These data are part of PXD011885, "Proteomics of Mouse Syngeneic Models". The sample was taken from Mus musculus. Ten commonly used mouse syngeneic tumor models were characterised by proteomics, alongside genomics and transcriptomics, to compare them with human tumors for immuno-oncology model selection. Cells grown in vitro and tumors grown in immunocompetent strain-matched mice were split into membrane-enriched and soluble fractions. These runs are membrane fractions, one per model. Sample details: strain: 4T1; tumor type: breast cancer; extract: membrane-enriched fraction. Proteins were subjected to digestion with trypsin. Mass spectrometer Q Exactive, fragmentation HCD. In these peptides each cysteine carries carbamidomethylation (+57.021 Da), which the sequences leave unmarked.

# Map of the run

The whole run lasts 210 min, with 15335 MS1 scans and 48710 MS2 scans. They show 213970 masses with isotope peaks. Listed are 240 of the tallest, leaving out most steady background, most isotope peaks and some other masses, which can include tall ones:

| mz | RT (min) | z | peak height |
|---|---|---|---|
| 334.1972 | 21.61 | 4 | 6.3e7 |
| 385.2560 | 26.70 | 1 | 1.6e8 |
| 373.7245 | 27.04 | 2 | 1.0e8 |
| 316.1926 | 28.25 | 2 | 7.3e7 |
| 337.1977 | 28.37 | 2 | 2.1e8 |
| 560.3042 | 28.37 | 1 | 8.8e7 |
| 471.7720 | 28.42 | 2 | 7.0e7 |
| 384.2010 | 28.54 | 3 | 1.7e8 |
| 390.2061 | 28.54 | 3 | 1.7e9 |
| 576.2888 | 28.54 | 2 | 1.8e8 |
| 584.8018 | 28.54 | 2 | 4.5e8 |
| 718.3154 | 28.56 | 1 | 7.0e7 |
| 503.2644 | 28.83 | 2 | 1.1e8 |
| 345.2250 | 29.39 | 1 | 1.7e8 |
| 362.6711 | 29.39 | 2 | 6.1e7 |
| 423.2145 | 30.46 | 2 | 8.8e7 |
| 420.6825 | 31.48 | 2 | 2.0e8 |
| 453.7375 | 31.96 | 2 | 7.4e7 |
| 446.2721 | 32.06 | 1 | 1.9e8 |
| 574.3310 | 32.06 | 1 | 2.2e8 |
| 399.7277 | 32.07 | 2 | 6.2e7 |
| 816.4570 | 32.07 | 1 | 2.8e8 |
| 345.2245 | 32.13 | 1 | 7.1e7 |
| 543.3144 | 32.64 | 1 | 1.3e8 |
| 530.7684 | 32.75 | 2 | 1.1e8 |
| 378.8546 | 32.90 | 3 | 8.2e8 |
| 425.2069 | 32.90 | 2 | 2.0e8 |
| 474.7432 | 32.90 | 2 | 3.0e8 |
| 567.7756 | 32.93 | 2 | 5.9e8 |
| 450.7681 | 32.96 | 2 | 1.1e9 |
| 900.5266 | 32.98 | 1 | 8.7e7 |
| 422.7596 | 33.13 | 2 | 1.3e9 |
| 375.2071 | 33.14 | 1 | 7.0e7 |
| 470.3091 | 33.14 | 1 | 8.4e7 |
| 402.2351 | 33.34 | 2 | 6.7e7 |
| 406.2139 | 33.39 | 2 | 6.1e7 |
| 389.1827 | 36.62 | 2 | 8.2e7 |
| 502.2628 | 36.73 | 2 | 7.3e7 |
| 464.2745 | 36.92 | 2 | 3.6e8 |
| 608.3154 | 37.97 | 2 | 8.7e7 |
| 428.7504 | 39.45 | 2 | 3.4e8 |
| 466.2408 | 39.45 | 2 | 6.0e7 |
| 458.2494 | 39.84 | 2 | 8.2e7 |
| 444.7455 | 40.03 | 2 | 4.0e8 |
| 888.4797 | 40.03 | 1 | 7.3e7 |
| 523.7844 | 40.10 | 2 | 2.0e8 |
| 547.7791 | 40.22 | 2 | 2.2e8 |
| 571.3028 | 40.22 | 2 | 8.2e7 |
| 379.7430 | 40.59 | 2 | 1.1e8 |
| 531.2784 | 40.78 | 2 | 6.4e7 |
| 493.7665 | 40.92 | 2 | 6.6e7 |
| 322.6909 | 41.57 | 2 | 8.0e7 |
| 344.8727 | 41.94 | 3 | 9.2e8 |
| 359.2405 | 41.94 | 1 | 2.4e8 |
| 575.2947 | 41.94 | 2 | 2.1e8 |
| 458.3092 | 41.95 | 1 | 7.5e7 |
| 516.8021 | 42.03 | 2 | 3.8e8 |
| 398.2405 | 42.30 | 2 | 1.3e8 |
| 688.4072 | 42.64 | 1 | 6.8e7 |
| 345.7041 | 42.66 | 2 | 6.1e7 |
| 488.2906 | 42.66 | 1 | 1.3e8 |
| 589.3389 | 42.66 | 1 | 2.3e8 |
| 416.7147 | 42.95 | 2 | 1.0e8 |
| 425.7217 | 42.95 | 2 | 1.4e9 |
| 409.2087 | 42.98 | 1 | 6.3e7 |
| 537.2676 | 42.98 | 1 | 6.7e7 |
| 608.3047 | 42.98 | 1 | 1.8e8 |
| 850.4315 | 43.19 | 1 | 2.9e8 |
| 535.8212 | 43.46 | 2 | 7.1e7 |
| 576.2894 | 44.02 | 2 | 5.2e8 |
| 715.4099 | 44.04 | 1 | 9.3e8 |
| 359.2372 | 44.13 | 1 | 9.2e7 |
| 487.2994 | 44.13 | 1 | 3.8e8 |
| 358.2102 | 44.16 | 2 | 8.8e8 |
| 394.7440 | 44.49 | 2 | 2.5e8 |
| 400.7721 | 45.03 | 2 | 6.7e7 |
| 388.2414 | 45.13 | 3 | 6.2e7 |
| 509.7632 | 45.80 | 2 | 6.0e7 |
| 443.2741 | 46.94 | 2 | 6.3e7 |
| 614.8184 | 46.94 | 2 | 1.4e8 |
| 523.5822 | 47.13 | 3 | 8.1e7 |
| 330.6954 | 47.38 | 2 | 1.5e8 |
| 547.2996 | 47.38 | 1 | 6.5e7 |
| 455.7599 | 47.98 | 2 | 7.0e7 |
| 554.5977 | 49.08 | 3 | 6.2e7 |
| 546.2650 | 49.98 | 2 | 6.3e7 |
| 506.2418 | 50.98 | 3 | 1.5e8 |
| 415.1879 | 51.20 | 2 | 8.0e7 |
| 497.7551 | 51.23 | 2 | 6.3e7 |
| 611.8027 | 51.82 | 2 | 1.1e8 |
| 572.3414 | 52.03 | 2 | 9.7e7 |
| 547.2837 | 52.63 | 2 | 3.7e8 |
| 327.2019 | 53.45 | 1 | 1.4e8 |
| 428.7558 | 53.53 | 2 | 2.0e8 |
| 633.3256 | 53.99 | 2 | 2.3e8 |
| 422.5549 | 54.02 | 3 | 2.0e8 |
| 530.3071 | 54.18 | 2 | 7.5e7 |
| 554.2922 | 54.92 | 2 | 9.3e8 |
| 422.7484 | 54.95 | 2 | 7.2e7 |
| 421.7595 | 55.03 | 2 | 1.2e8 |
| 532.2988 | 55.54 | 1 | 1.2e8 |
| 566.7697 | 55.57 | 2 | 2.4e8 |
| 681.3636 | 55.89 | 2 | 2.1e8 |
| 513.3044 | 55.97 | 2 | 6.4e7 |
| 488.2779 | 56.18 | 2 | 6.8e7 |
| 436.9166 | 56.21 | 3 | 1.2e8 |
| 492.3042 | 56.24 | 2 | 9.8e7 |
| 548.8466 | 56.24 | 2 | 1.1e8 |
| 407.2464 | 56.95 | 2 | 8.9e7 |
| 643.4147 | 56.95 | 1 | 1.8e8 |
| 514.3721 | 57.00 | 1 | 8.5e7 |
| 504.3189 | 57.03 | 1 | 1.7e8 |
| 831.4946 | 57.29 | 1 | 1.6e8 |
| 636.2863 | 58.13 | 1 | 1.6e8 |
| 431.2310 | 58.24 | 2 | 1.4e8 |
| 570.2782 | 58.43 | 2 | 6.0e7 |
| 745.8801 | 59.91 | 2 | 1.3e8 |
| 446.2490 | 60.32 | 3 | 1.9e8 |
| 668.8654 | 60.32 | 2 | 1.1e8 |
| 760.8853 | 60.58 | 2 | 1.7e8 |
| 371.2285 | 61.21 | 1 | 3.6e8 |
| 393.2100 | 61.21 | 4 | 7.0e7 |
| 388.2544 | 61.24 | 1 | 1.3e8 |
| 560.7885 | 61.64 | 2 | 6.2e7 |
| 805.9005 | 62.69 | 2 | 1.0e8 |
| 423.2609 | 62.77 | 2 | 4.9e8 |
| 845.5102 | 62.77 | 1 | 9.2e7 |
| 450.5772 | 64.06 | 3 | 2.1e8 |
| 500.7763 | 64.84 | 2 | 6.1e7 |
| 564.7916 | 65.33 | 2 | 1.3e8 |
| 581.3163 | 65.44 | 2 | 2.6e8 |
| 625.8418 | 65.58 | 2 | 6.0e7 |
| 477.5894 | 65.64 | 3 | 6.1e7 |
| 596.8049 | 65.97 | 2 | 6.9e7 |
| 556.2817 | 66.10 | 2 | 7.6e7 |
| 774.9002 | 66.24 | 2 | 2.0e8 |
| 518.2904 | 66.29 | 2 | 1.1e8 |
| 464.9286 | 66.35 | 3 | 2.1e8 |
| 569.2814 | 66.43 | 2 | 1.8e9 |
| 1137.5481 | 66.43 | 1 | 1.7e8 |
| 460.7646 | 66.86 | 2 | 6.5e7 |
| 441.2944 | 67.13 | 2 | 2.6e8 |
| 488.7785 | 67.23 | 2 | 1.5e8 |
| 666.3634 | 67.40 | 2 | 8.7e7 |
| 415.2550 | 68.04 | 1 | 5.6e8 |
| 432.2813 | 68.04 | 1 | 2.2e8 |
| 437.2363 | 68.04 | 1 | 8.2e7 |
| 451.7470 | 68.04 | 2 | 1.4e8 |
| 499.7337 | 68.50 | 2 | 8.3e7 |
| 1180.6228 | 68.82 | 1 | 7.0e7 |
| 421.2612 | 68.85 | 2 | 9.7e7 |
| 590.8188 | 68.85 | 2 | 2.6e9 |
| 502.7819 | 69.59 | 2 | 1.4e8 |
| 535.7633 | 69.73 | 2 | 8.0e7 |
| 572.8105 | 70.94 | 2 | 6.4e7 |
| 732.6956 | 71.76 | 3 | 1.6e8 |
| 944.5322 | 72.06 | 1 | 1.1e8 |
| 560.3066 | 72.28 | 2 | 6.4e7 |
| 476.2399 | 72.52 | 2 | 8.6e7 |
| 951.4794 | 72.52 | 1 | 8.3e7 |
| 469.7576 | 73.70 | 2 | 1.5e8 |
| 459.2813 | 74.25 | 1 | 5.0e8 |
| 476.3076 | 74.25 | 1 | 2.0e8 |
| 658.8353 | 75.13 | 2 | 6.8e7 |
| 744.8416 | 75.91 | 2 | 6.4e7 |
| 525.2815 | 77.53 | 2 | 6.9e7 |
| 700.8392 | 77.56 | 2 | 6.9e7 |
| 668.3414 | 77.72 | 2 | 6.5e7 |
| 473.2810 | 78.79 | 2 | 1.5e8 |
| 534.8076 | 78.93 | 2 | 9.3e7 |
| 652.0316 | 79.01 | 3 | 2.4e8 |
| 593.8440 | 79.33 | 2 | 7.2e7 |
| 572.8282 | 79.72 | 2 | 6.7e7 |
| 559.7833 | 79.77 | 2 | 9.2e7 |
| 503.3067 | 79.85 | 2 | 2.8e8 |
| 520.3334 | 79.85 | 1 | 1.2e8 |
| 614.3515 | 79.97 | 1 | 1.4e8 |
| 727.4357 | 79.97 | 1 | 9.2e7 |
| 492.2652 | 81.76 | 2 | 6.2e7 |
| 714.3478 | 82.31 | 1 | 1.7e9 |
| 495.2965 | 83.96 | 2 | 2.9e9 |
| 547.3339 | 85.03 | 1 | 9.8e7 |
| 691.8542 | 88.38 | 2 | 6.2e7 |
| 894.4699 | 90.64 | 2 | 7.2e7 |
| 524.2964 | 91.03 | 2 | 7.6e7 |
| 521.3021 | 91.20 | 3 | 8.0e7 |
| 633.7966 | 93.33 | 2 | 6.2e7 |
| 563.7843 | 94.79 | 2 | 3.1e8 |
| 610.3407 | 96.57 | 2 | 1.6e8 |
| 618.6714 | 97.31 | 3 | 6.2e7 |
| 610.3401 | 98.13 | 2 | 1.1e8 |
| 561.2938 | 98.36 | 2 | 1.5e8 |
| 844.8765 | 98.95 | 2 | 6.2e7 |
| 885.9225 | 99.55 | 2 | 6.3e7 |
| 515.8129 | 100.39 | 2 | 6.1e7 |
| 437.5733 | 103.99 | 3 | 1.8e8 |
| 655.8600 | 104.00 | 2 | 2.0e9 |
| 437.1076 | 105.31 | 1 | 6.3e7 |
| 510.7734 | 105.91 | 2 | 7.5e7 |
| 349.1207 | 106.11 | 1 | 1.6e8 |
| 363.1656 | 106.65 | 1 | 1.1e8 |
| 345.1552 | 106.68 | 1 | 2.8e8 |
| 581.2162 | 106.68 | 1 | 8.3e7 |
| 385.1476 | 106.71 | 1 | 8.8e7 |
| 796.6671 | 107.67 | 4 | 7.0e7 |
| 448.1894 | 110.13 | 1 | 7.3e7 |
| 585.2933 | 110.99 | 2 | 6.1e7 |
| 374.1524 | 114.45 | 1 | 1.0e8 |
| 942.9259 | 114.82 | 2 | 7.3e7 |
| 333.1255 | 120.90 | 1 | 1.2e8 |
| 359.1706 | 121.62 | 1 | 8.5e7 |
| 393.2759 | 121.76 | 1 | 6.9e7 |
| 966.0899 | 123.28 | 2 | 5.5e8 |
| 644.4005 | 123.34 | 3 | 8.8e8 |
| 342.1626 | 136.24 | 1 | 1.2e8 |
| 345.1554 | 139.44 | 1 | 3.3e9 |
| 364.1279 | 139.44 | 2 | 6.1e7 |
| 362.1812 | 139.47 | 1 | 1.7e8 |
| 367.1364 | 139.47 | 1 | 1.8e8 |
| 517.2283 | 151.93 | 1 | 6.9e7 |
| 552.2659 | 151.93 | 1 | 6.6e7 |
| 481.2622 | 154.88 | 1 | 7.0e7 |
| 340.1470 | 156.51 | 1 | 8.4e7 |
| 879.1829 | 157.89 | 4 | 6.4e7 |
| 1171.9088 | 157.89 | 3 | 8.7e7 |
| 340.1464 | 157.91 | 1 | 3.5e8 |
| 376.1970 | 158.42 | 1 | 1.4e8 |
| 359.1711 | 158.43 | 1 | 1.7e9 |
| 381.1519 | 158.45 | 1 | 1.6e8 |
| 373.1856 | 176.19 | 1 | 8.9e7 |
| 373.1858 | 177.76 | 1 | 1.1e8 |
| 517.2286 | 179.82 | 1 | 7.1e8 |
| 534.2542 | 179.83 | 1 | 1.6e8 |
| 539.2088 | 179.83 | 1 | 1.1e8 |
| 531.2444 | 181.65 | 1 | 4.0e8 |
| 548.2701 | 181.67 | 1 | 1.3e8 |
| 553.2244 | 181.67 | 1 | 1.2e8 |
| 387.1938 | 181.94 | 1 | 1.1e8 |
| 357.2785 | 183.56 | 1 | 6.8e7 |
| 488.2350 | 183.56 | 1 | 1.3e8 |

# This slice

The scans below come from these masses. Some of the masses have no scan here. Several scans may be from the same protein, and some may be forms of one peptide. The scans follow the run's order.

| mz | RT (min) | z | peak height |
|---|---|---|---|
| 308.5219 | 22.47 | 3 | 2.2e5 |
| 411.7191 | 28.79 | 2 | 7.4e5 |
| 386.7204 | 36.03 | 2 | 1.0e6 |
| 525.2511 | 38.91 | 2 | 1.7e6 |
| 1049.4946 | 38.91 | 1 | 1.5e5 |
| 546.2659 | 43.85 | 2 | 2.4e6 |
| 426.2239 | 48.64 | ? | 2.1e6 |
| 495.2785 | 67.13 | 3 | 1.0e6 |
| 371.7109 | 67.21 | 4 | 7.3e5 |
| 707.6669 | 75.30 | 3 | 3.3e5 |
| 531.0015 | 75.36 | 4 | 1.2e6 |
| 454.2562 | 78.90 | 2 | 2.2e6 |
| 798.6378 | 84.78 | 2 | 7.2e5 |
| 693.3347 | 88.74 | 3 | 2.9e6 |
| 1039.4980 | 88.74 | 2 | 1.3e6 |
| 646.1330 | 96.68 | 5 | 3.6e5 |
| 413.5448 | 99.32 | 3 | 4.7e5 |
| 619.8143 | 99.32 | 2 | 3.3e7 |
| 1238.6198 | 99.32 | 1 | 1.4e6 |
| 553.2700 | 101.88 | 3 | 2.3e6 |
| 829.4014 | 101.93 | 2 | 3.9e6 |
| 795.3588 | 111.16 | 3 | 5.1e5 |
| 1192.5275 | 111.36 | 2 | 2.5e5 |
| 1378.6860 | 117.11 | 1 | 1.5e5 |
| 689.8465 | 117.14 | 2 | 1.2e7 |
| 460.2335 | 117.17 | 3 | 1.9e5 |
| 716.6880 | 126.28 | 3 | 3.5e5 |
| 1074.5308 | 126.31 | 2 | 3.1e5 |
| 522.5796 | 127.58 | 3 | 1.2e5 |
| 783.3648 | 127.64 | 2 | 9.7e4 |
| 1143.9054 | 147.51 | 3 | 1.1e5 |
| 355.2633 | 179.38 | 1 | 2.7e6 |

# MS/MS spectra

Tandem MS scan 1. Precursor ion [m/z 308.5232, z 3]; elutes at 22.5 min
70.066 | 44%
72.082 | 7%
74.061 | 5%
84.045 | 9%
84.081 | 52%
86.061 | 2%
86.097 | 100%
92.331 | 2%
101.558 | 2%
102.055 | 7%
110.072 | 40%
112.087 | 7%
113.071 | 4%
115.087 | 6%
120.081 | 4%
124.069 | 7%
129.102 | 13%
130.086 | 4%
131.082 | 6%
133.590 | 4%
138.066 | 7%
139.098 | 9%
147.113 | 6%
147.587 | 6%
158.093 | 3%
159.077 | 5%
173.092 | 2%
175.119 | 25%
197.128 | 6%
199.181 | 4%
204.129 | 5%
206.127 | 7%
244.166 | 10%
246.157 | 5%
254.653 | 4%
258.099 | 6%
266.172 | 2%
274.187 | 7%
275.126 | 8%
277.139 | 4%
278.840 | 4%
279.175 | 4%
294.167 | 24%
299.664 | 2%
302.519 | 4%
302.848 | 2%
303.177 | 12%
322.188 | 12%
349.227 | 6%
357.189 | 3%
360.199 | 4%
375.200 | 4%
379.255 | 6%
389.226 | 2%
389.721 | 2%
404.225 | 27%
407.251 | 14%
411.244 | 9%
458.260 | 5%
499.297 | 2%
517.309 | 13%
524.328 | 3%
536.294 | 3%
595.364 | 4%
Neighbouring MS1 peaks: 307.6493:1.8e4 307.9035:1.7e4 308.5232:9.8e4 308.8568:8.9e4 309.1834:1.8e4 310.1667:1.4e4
Explained peaks:
ion	m/z
y(1)	175.119
y(2)	303.177
y(3)	404.225
y(4)	517.309
b(2)	294.167
b(2) 2+	147.587
b(3)	407.251
b(3) 2+	204.129
y(1)-NH3	158.093
y(4)-H2O	499.297
b(2)-NH3	277.139
a(2)	266.172
a(3)	379.255
parent-H2O 3+	302.519
parent-NH3 3+	302.848
immonium T	74.061
immonium Q-NH3	84.045
immonium L/I	86.097
immonium H	110.072
immonium R-NH3	112.087
Suggested sequence: RHLLTQR
Assignment confidence: 0.95
From: Pre-mRNA-processing-splicing factor 8 (Prpf8, Q99PV0)

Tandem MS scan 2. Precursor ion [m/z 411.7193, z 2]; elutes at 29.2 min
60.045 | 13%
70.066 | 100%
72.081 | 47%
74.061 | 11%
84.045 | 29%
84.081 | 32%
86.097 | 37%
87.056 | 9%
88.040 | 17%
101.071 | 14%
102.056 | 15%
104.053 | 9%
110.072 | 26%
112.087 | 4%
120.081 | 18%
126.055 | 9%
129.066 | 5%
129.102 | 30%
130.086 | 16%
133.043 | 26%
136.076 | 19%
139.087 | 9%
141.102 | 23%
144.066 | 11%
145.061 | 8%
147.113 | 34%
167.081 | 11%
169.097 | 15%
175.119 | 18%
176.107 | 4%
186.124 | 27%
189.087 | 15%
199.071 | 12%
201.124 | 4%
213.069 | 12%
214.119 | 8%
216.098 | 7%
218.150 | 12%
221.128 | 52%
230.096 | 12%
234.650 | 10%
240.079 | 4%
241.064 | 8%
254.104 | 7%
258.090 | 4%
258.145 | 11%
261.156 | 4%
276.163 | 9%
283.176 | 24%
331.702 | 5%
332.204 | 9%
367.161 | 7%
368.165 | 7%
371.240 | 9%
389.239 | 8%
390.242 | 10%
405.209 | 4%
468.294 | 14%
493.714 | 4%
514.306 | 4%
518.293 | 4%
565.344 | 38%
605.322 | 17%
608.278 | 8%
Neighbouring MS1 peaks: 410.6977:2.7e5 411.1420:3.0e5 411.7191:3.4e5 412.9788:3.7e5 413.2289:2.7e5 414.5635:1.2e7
Explained peaks:
ion	m/z
y(1)	175.119
y(3)	371.240
y(4)	468.294
y(4) 2+	234.650
y(5)	565.344
y(5) 2+	283.176
y(6) 2+	331.702
b(2)	258.090
b(2)-H2O	240.079
a(1)	133.043
a(2)	230.096
immonium P	70.066
immonium V	72.081
immonium R-NH3	112.087
Suggested sequence: CPPPPVR
Assignment confidence: 0.95
From: Large ribosomal subunit protein mL44 (Mrpl44, Q9CY73)

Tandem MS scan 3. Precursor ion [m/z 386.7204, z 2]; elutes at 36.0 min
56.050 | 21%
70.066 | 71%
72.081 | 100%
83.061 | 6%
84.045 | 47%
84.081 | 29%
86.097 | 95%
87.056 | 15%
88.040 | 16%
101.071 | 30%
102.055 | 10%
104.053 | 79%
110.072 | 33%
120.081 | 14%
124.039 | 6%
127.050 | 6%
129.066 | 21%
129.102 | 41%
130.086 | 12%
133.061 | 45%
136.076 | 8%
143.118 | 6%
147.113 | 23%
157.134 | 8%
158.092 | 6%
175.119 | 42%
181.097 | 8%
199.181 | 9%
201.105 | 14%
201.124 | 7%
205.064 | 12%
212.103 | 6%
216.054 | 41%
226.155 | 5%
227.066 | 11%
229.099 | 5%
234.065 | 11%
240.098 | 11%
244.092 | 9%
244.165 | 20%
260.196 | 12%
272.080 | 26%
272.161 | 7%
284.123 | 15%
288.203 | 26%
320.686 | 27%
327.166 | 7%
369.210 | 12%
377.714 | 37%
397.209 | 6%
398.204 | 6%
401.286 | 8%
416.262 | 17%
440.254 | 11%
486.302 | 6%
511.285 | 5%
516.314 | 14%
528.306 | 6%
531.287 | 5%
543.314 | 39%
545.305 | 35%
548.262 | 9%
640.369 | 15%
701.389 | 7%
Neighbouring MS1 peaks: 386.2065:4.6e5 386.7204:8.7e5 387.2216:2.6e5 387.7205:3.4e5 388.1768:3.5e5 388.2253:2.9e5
Explained peaks:
ion	m/z
y(1)	175.119
y(2)	288.203
y(3)	416.262
y(4)	545.305
y(6)	701.389
b(2)	129.066
y(1)-NH3	158.092
a(2)	101.071
parent-H2O 2+	377.714
immonium V	72.081
immonium E-H2O	84.045
immonium L/I	86.097
immonium E	102.055
Suggested sequence: AGVEQLR
Assignment confidence: 0.99
From: Phosphatidylglycerophosphatase and protein-tyrosine phosphatase 1 (Ptpmt1, Q66GT5)

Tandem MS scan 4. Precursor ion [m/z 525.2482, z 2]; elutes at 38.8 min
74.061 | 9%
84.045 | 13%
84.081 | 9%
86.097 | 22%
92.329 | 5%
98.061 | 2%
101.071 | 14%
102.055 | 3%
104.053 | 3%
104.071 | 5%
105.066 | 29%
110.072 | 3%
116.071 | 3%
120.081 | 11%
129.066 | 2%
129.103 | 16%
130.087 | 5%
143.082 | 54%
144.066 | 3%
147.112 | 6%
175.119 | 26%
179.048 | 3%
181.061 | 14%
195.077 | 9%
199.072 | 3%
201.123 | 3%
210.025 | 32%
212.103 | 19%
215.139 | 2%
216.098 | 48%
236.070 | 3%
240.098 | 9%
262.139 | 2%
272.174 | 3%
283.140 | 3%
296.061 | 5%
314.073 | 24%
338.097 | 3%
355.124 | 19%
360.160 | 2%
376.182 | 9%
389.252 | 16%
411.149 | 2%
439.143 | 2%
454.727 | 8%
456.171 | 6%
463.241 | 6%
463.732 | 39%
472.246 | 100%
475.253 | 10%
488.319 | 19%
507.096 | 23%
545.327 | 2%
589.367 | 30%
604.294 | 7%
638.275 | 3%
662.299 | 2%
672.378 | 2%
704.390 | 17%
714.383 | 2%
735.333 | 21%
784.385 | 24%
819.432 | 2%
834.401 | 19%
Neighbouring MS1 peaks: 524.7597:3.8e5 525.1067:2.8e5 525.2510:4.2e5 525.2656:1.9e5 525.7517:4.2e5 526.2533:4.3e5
Explained peaks:
ion	m/z
y(1)	147.112
y(2)	262.139
y(4)	376.182
y(5)	475.253
y(6)	604.294
y(7)	735.333
y(8)	834.401
b(2)	216.098
y(1)-H2O	129.103
y(1)-NH3	130.087
b(2)-NH3	199.072
immonium E-H2O	84.045
immonium K-NH3	84.081
immonium Q	101.071
immonium E	102.055
immonium M	104.053
Suggested sequence: SQVMEVGGDK
Assignment confidence: 0.90
From: MKI67 FHA domain-interacting nucleolar phosphoprotein (Nifk, Q91VE6)

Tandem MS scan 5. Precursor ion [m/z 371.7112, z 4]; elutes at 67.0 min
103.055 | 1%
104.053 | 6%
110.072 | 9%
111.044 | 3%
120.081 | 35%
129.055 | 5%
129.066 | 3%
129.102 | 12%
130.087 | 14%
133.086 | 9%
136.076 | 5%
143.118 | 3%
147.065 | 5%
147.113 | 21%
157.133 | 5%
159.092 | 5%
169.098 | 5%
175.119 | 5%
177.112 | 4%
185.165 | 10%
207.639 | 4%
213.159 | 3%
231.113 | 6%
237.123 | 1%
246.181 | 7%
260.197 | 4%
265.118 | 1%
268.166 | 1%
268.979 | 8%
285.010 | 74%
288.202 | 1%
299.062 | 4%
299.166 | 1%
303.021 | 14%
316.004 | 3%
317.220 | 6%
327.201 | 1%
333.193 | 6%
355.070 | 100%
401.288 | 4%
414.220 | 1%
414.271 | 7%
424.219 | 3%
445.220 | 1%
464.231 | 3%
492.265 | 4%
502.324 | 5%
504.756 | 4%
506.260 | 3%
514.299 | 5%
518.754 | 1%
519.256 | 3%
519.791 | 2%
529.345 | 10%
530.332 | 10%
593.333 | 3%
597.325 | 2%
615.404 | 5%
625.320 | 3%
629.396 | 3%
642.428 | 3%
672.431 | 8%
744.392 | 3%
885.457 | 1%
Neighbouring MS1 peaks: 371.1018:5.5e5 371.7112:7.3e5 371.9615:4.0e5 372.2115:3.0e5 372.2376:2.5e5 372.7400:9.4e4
Explained peaks:
ion	m/z
y(1)	147.113
y(2)	246.181
y(3)	317.220
y(4)	414.271
y(4) 2+	207.639
y(9) 2+	519.791
y(10) 2+	593.333
b(3)	299.166
y(1)-H2O	129.102
y(1)-NH3	130.087
internal PAV	268.166
immonium H	110.072
immonium F	120.081
Suggested sequence: NALFHRPSFPAVK
Assignment confidence: 0.99
From: MKI67 FHA domain-interacting nucleolar phosphoprotein (Nifk, Q91VE6)

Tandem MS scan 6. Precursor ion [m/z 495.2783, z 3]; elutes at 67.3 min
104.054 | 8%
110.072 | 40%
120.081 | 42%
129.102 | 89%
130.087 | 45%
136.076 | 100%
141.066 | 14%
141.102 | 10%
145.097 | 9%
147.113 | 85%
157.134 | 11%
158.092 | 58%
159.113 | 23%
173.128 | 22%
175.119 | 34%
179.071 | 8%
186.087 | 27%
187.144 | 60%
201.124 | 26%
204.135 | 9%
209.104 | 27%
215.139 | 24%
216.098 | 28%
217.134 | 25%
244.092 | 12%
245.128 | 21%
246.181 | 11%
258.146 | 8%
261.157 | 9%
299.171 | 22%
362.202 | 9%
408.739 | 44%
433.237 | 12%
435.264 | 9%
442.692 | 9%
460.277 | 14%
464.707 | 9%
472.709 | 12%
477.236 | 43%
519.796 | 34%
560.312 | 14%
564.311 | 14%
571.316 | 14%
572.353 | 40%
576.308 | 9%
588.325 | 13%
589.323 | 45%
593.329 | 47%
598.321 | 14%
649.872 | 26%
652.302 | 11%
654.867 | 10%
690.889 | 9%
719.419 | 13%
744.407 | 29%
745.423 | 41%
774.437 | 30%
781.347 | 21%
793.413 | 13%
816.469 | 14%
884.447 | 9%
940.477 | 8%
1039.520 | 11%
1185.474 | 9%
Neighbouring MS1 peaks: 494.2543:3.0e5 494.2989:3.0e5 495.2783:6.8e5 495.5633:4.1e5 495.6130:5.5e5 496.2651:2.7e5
The same neutral mass as scan 5, in a different charge state and at about the same time. The peaks in common include that scan's b(3), y(1), y(2), y(9) 2+ and y(10) 2+.
Explained peaks:
ion	m/z
y(1)	147.113
y(2)	246.181
y(3) 2+	159.113
y(7)	745.423
y(9) 2+	519.796
y(10) 2+	593.329
y(11) 2+	649.872
b(2)	186.087
b(3)	299.171
y(1)-H2O	129.102
y(1)-NH3	130.087
a(2)	158.092
immonium H	110.072
immonium F	120.081
Suggested sequence: NALFHRPSFPAVK
Assignment confidence: 0.99
From: MKI67 FHA domain-interacting nucleolar phosphoprotein (Nifk, Q91VE6)

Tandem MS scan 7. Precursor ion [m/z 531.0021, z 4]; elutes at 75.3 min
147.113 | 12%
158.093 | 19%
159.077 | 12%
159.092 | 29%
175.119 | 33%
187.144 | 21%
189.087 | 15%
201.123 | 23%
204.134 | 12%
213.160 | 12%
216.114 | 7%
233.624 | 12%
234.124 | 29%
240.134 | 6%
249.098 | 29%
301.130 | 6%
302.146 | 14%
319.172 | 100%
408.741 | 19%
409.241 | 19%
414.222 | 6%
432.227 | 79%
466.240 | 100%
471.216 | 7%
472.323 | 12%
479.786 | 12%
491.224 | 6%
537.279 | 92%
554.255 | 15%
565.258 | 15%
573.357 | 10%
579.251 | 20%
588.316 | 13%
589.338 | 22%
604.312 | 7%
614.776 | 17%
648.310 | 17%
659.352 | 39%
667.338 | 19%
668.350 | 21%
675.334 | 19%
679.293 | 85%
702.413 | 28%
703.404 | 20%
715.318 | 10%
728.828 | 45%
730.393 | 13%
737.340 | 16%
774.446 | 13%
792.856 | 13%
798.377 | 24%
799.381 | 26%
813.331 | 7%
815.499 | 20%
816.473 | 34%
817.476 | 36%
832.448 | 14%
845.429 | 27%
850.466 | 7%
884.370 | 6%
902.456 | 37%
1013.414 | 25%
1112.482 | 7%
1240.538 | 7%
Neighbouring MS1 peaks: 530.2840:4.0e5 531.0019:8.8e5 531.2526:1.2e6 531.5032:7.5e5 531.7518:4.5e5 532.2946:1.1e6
Explained peaks:
ion	m/z
y(1)	175.119
y(3)	319.172
y(4)	466.240
y(4) 2+	233.624
y(5)	537.279
b(9) 2+	579.251
b(10) 2+	614.776
b(11) 2+	679.293
b(12) 2+	728.828
b(13) 2+	792.856
y(1)-NH3	158.093
y(3)-NH3	302.146
y(6)-NH3	648.310
a(2)	189.087
internal NW	301.130
internal PNWDYH	813.331
immonium W	159.092
Suggested sequence: SEKPNWDYHAEVQAFGSR
Assignment confidence: 0.90
From: Large ribosomal subunit protein mL44 (Mrpl44, Q9CY73)

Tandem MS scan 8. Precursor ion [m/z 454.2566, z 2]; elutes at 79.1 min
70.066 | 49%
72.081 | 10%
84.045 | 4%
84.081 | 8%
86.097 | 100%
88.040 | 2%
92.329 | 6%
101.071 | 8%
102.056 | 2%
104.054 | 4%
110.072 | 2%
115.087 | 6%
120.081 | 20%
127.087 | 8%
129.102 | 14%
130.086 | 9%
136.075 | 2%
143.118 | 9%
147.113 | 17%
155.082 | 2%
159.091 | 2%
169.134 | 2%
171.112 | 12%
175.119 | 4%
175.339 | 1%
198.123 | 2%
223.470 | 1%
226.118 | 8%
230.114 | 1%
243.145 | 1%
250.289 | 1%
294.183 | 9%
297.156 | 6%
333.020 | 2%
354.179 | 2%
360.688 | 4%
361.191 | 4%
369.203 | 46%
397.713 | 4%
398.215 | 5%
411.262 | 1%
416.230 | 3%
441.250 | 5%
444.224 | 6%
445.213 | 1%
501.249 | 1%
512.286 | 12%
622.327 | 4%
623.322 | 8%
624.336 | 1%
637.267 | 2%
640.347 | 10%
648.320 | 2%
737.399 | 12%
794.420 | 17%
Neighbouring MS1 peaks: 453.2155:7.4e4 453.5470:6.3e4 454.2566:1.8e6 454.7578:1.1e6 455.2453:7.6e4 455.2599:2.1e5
Explained peaks:
ion	m/z
y(1)	147.113
y(2)	294.183
y(3)	441.250
y(4)	512.286
y(5)	640.347
y(6)	737.399
y(6) 2+	369.203
y(7)	794.420
y(7) 2+	397.713
b(2)	171.112
y(1)-H2O	129.102
y(1)-NH3	130.086
y(5)-NH3	623.322
y(6)-NH3 2+	360.688
a(2)	143.118
internal GP-CO	127.087
internal GP	155.082
internal PQ-CO	198.123
internal PQ	226.118
internal PQA	297.156
internal GPQA	354.179
internal PQAF	444.224
immonium P	70.066
immonium Q-NH3	84.045
immonium K-NH3	84.081
immonium L/I	86.097
immonium Q	101.071
immonium F	120.081
Suggested sequence: LGPQAFFK
Assignment confidence: 0.99
From: Mitochondrial dicarboxylate carrier (Slc25a10, Q9QZD8)

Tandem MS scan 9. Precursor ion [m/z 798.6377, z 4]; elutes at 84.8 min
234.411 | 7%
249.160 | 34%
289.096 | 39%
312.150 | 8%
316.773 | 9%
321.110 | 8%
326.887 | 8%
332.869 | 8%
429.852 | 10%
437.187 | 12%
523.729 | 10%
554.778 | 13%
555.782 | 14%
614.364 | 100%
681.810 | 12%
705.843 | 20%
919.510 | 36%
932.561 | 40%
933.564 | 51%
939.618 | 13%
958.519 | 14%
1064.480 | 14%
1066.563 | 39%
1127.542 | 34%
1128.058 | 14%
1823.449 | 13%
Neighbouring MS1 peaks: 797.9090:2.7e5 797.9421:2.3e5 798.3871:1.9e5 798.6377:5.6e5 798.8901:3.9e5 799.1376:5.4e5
Explained peaks:
ion	m/z
y(5)	614.364
y(8)	958.519
y(22) 2+	1127.542
b(3)	437.187
a(2)	249.160
Suggested sequence: LYCQTTGLGGSAVAGHSSDQIENMVPVKDR with an M+1 precursor
Assignment confidence: 0.55
Other contenders: other (0.45)
From: Cytochrome c oxidase assembly protein COX11, mitochondrial (Cox11, Q6P8I6), if the peptide is right

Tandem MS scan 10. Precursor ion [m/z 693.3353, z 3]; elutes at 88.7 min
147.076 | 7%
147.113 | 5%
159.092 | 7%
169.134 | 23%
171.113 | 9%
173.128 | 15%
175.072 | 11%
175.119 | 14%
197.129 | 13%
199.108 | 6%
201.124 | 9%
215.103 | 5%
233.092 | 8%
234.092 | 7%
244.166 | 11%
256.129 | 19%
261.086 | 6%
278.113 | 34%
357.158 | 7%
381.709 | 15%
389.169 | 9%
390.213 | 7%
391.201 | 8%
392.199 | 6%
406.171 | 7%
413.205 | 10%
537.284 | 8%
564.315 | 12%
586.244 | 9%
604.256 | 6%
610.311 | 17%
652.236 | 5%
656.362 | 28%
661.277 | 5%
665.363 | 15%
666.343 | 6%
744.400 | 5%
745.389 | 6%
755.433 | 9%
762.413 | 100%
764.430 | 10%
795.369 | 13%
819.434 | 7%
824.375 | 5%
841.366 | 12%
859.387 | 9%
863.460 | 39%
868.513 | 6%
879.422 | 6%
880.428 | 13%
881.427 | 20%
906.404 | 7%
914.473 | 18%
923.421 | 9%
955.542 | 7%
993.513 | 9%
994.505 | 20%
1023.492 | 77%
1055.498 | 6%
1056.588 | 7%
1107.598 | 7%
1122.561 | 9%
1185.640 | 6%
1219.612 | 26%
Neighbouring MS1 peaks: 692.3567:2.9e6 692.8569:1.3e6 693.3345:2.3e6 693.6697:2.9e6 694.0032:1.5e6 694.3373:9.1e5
Explained peaks:
ion	m/z
y(1)	175.119
y(4)	564.315
y(5)	665.363
y(6)	762.413
y(6) 2+	381.709
y(7)	863.460
y(8)	1023.492
y(9)	1122.561
y(10)	1219.612
y(10) 2+	610.311
b(2)	175.072
b(4)	389.169
b(6)	604.256
b(7)	661.277
b(9)	859.387
b(11)	1055.498
y(6)-H2O	744.400
y(6)-NH3	745.389
b(3)-H2O	256.129
b(6)-H2O	586.244
b(9)-H2O	841.366
a(2)	147.076
internal PV-CO	169.134
internal PT-CO	171.113
internal PV	197.129
internal PT	199.108
internal VD	215.103
internal PVC	357.158
Suggested sequence: SSVDSQGPTPVCTPTFLER
Assignment confidence: 0.99
From: MKI67 FHA domain-interacting nucleolar phosphoprotein (Nifk, Q91VE6)

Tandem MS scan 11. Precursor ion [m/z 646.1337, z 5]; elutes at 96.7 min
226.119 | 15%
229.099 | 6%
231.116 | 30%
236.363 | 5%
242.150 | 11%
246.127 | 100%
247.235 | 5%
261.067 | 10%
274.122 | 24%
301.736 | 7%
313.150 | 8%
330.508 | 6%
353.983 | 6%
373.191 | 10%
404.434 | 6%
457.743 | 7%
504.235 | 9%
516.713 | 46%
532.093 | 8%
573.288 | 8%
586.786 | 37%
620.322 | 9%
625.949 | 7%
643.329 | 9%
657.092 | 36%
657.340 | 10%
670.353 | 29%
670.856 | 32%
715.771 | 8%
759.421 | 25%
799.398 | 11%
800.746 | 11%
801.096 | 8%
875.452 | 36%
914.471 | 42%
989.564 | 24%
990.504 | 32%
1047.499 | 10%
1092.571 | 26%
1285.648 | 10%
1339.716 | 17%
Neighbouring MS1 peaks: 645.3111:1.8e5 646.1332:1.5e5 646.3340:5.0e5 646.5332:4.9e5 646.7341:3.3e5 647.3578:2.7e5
Explained peaks:
ion	m/z
y(7)	914.471
y(7) 2+	457.743
y(11)	1339.716
y(11) 2+	670.353
y(22) 3+	875.452
b(2)	274.122
b(3)	373.191
b(4)	504.235
y(6)-H2O	799.398
a(2)	246.127
internal PSQ	313.150
y(11) 2+ isotope	670.856
Suggested sequence: CIVMVPQWGTHQTVHLPSQLPQHEYLK
Assignment confidence: 0.60
Other contenders: other (0.40)
From: Pre-mRNA-processing-splicing factor 8 (Prpf8, Q99PV0), if the peptide is right

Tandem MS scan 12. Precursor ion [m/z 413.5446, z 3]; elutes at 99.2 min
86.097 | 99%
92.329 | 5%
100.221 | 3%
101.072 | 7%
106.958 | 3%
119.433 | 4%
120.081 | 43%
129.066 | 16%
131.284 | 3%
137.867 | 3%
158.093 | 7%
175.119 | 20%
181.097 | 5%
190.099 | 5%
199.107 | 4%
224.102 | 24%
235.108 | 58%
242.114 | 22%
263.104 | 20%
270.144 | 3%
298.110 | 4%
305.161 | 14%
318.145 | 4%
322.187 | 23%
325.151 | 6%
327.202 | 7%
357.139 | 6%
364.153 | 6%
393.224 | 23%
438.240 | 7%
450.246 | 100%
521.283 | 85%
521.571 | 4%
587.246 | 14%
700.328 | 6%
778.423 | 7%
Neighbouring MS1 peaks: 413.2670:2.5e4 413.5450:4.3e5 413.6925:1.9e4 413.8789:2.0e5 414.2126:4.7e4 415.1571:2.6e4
Explained peaks:
ion	m/z
y(1)	175.119
y(2)	322.187
y(3)	393.224
y(4)	450.246
y(5)	521.283
y(8)	778.423
y(9) 2+	438.240
b(2)	263.104
b(3)	364.153
y(1)-NH3	158.093
y(2)-NH3	305.161
b(6)-H2O	587.246
b(7)-H2O	700.328
a(2)	235.108
internal AG-CO	101.072
internal AG	129.066
internal TP-H2O	181.097
internal TP	199.107
internal PSG-H2O	224.102
internal PSG	242.114
immonium L/I	86.097
immonium F	120.081
Suggested sequence: DFTPSGIAGAFR
Assignment confidence: 0.99
From: ATP synthase F(0) complex subunit f, mitochondrial (Atp5mf, P56135)

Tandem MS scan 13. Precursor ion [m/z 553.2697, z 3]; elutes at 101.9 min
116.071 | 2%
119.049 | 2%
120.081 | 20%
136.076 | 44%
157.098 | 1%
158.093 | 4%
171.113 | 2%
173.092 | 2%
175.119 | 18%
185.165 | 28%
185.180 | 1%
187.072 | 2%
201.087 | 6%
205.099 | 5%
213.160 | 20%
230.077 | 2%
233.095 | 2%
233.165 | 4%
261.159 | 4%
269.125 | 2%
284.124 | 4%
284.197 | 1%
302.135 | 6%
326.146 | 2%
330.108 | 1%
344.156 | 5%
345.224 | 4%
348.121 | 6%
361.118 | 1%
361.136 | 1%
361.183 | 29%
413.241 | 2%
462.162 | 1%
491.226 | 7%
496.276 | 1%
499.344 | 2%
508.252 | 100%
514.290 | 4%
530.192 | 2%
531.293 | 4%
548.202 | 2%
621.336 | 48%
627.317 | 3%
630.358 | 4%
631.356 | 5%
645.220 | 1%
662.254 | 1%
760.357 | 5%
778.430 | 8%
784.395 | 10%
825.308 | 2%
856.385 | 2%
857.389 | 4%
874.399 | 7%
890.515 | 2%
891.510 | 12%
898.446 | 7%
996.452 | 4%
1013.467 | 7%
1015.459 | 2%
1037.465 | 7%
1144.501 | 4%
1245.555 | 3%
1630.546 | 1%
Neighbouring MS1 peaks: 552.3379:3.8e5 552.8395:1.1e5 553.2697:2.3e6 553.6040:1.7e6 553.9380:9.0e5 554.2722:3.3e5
Explained peaks:
ion	m/z
y(1)	175.119
y(3)	361.183
y(4)	508.252
y(5)	621.336
y(6)	784.395
y(7)	898.446
y(8)	1013.467
y(9)	1144.501
y(10)	1245.555
b(2)	213.160
b(3)	284.197
b(4)	413.241
b(5)	514.290
b(7)	760.357
b(8)	874.399
b(9)	1037.465
y(1)-NH3	158.093
y(3)-NH3	344.156
y(4)-NH3	491.226
y(8)-NH3	996.452
b(5)-H2O	496.276
b(6)-H2O	627.317
b(8)-H2O	856.385
a(2)	185.165
internal VA	171.113
internal AE-CO	173.092
internal GE	187.072
internal AE	201.087
internal FG	205.099
internal DN	230.077
internal TM	233.095
internal LF-CO	233.165
internal LF	261.159
internal AET-H2O	284.124
internal AET	302.135
internal TMD	348.121
internal MDN	361.118
internal TMDN	462.162
immonium F	120.081
immonium Y	136.076
Suggested sequence: IVAETMDNYLFGER
Assignment confidence: 0.99
From: MKI67 FHA domain-interacting nucleolar phosphoprotein (Nifk, Q91VE6)

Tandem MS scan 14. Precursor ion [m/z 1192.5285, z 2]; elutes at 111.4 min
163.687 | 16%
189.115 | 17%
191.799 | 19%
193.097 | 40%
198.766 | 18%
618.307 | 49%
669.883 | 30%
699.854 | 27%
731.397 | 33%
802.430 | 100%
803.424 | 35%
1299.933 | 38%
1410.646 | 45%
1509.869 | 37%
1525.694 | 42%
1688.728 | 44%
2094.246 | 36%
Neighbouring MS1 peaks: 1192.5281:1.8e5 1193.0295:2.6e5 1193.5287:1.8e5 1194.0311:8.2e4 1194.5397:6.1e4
Explained peaks:
ion	m/z
y(5)	618.307
y(6)	731.397
y(7)	802.430
y(12)	1410.646
y(13)	1525.694
y(14)	1688.728
a(2)	193.097
Suggested sequence: GYEQFAYDGCDYIALNEDLK
Assignment confidence: 0.90
From: H-2 class I histocompatibility antigen, L-D alpha chain (H2-L, P01897) (or a close relative)

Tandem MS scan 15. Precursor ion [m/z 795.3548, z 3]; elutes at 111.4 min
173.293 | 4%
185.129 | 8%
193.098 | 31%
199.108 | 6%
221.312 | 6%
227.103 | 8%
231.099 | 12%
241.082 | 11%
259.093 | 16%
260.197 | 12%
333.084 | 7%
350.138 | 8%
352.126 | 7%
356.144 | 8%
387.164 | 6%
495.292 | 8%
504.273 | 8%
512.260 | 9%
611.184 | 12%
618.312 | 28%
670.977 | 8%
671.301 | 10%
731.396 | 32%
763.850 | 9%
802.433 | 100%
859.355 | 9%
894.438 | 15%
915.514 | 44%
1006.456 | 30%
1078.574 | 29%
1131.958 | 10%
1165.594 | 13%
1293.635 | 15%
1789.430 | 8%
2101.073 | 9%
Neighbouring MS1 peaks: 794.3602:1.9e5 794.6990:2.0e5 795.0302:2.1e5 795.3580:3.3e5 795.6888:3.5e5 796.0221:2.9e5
Same neutral mass as scan 14, at another charge and at about the same time. The peaks in common include that scan's y(5), y(6) and y(7).
Explained peaks:
ion	m/z
y(2)	260.197
y(4)	504.273
y(5)	618.312
y(6)	731.396
y(7)	802.433
y(8)	915.514
y(9)	1078.574
b(3)	350.138
b(7)	859.355
a(2)	193.098
internal IA	185.129
Suggested sequence: GYEQFAYDGCDYIALNEDLK
Assignment confidence: 0.90
From: H-2 class I histocompatibility antigen, L-D alpha chain (H2-L, P01897) (or a close relative)

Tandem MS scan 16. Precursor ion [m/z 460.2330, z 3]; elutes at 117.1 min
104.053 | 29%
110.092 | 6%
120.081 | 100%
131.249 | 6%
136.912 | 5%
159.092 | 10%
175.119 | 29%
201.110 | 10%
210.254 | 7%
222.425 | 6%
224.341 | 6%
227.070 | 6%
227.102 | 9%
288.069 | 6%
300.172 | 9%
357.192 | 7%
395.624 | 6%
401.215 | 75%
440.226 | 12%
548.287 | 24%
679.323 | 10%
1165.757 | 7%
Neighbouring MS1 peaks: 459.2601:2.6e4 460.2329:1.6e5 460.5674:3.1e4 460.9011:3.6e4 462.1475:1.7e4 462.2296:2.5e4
Explained peaks:
ion	m/z
y(1)	175.119
y(3)	401.215
y(3) 2+	201.110
y(4)	548.287
y(5)	679.323
b(2)	300.172
b(3)	357.192
internal PE	227.102
immonium M	104.053
immonium F	120.081
immonium W	159.092
Suggested sequence: LWGLTEMFPER
Assignment confidence: 0.99
From: Mitochondrial import receptor subunit TOM22 homolog (Tomm22, Q9CPQ3)

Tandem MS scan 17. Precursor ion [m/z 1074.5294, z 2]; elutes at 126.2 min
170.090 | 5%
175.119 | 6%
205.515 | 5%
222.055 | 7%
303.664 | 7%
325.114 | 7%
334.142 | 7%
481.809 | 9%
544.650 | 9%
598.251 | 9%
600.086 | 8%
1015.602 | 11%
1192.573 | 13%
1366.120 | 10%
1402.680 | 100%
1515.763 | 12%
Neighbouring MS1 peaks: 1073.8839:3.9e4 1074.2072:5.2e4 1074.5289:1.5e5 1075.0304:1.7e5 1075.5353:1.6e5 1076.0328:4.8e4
Explained peaks:
ion	m/z
y(1)	175.119
y(11)	1402.680
y(12)	1515.763
Suggested sequence: QSGSTTALPLYFVGLYCDR
Assignment confidence: 0.60
Other contenders: other (0.40)
From: Large ribosomal subunit protein mL44 (Mrpl44, Q9CY73), if the peptide is right

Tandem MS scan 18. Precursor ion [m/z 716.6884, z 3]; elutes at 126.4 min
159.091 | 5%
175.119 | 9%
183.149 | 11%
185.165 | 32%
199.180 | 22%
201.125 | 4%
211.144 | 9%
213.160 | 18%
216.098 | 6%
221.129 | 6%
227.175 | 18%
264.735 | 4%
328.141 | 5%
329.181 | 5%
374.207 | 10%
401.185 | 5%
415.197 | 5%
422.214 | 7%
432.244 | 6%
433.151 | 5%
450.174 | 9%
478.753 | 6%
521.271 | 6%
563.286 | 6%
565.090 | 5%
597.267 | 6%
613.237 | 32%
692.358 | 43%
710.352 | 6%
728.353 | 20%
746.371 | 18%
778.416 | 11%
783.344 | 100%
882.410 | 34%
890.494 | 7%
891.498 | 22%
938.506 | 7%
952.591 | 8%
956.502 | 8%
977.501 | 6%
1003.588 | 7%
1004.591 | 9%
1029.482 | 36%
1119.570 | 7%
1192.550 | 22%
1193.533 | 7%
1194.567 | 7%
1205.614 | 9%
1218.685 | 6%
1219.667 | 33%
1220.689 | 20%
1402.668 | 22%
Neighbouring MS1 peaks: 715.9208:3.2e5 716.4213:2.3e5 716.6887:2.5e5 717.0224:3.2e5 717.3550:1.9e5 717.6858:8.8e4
Explained peaks:
ion	m/z
y(1)	175.119
y(3)	450.174
y(4)	613.237
y(6)	783.344
y(7)	882.410
y(8)	1029.482
y(9)	1192.550
y(11)	1402.668
b(2)	216.098
b(8)	746.371
b(10)	956.502
b(11)	1119.570
y(3)-NH3	433.151
b(8)-H2O	728.353
b(10)-H2O	938.506
internal LP-CO	183.149
internal LP	211.144
internal PLY	374.207
internal PLYF	521.271
Suggested sequence: QSGSTTALPLYFVGLYCDR
Assignment confidence: 0.99
From: Large ribosomal subunit protein mL44 (Mrpl44, Q9CY73)

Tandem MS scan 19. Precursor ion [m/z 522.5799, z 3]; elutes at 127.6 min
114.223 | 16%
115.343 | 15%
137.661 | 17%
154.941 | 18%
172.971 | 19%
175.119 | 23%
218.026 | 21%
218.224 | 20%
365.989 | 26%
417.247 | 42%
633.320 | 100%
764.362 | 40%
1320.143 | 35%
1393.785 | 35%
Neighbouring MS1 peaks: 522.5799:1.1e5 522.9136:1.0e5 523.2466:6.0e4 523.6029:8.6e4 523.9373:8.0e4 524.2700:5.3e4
Explained peaks:
ion	m/z
y(1)	175.119
y(3)	417.247
y(5)	633.320
y(6)	764.362
Suggested sequence: ADEIEMIMTDLER
Assignment confidence: 0.90
From: Protein CASP (Cux1, P70403)

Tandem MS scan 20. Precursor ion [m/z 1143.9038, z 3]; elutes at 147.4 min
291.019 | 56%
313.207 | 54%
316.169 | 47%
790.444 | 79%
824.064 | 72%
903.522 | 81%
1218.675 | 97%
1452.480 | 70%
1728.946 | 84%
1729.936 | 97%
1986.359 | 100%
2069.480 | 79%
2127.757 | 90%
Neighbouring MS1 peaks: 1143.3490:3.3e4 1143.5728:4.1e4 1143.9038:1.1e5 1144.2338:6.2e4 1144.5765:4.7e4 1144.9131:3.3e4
Explained peaks:
ion	m/z
y(7)	790.444
y(8)	903.522
y(11)	1218.675
y(16)	1728.946
y(16) isotope	1729.936
Suggested sequence: EATALFYGPSMSSSGTLPEGQVDSLLSIISSQR with an M+1 precursor
Assignment confidence: 0.60
Other contenders: other (0.40)
From: Protein CASP (Cux1, P70403), if the peptide is right

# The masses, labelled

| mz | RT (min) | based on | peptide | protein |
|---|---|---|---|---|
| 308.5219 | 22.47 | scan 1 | RHLLTQR | Prpf8 |
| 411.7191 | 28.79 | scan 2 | CPPPPVR | Mrpl44 |
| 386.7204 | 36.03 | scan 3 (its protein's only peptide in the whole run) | AGVEQLR | Ptpmt1 (rests on one peptide) |
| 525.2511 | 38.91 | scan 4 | SQVMEVGGDK | Nifk |
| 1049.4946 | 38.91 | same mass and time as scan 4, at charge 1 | SQVMEVGGDK | Nifk |
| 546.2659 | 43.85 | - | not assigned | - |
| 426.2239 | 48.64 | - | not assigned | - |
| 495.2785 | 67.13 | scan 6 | NALFHRPSFPAVK | Nifk |
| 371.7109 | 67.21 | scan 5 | NALFHRPSFPAVK | Nifk |
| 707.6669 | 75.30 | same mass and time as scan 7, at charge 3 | SEKPNWDYHAEVQAFGSR | Mrpl44 |
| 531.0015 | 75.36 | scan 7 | SEKPNWDYHAEVQAFGSR | Mrpl44 |
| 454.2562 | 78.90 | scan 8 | LGPQAFFK | Slc25a10 |
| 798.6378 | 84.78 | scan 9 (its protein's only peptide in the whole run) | LYCQTTGLGGSAVAGHSSDQIENMVPVKDR with an M+1 precursor (uncertain) | Cox11, if the peptide is right (rests on one peptide) |
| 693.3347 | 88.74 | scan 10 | SSVDSQGPTPVCTPTFLER | Nifk |
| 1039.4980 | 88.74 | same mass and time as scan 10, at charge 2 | SSVDSQGPTPVCTPTFLER | Nifk |
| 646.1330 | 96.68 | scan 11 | CIVMVPQWGTHQTVHLPSQLPQHEYLK (uncertain) | Prpf8, if the peptide is right |
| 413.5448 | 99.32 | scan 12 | DFTPSGIAGAFR | Atp5mf |
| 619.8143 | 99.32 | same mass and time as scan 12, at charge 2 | DFTPSGIAGAFR | Atp5mf |
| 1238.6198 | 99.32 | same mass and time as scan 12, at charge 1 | DFTPSGIAGAFR | Atp5mf |
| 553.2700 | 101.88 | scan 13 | IVAETMDNYLFGER | Nifk |
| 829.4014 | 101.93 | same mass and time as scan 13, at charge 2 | IVAETMDNYLFGER | Nifk |
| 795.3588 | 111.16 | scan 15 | GYEQFAYDGCDYIALNEDLK | H2-L (or a close relative) |
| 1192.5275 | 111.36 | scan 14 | GYEQFAYDGCDYIALNEDLK | H2-L (or a close relative) |
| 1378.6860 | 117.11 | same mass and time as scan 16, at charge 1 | LWGLTEMFPER | Tomm22 |
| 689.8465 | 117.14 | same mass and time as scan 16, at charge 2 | LWGLTEMFPER | Tomm22 |
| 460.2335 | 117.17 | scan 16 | LWGLTEMFPER | Tomm22 |
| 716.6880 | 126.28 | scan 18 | QSGSTTALPLYFVGLYCDR | Mrpl44 |
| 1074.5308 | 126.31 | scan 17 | QSGSTTALPLYFVGLYCDR (uncertain) | Mrpl44, if the peptide is right |
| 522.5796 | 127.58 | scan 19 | ADEIEMIMTDLER | Cux1 |
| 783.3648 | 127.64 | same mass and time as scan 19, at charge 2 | ADEIEMIMTDLER | Cux1 |
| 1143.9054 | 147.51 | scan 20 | EATALFYGPSMSSSGTLPEGQVDSLLSIISSQR with an M+1 precursor (uncertain) | Cux1, if the peptide is right |
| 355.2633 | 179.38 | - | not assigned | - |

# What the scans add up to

- Scans 2, 7 and 18: 3 peptides of Large ribosomal subunit protein mL44 (Mrpl44, Q9CY73). These scans cover residues 53-59, 61-78 and 260-278 of its 333 residues. Scan 17 may belong here too.
- Scans 4, 5, 6, 10 and 13: 4 peptides of MKI67 FHA domain-interacting nucleolar phosphoprotein (Nifk, Q91VE6). These scans cover residues 103-116, 137-149, 249-267 and 270-279 of its 317 residues.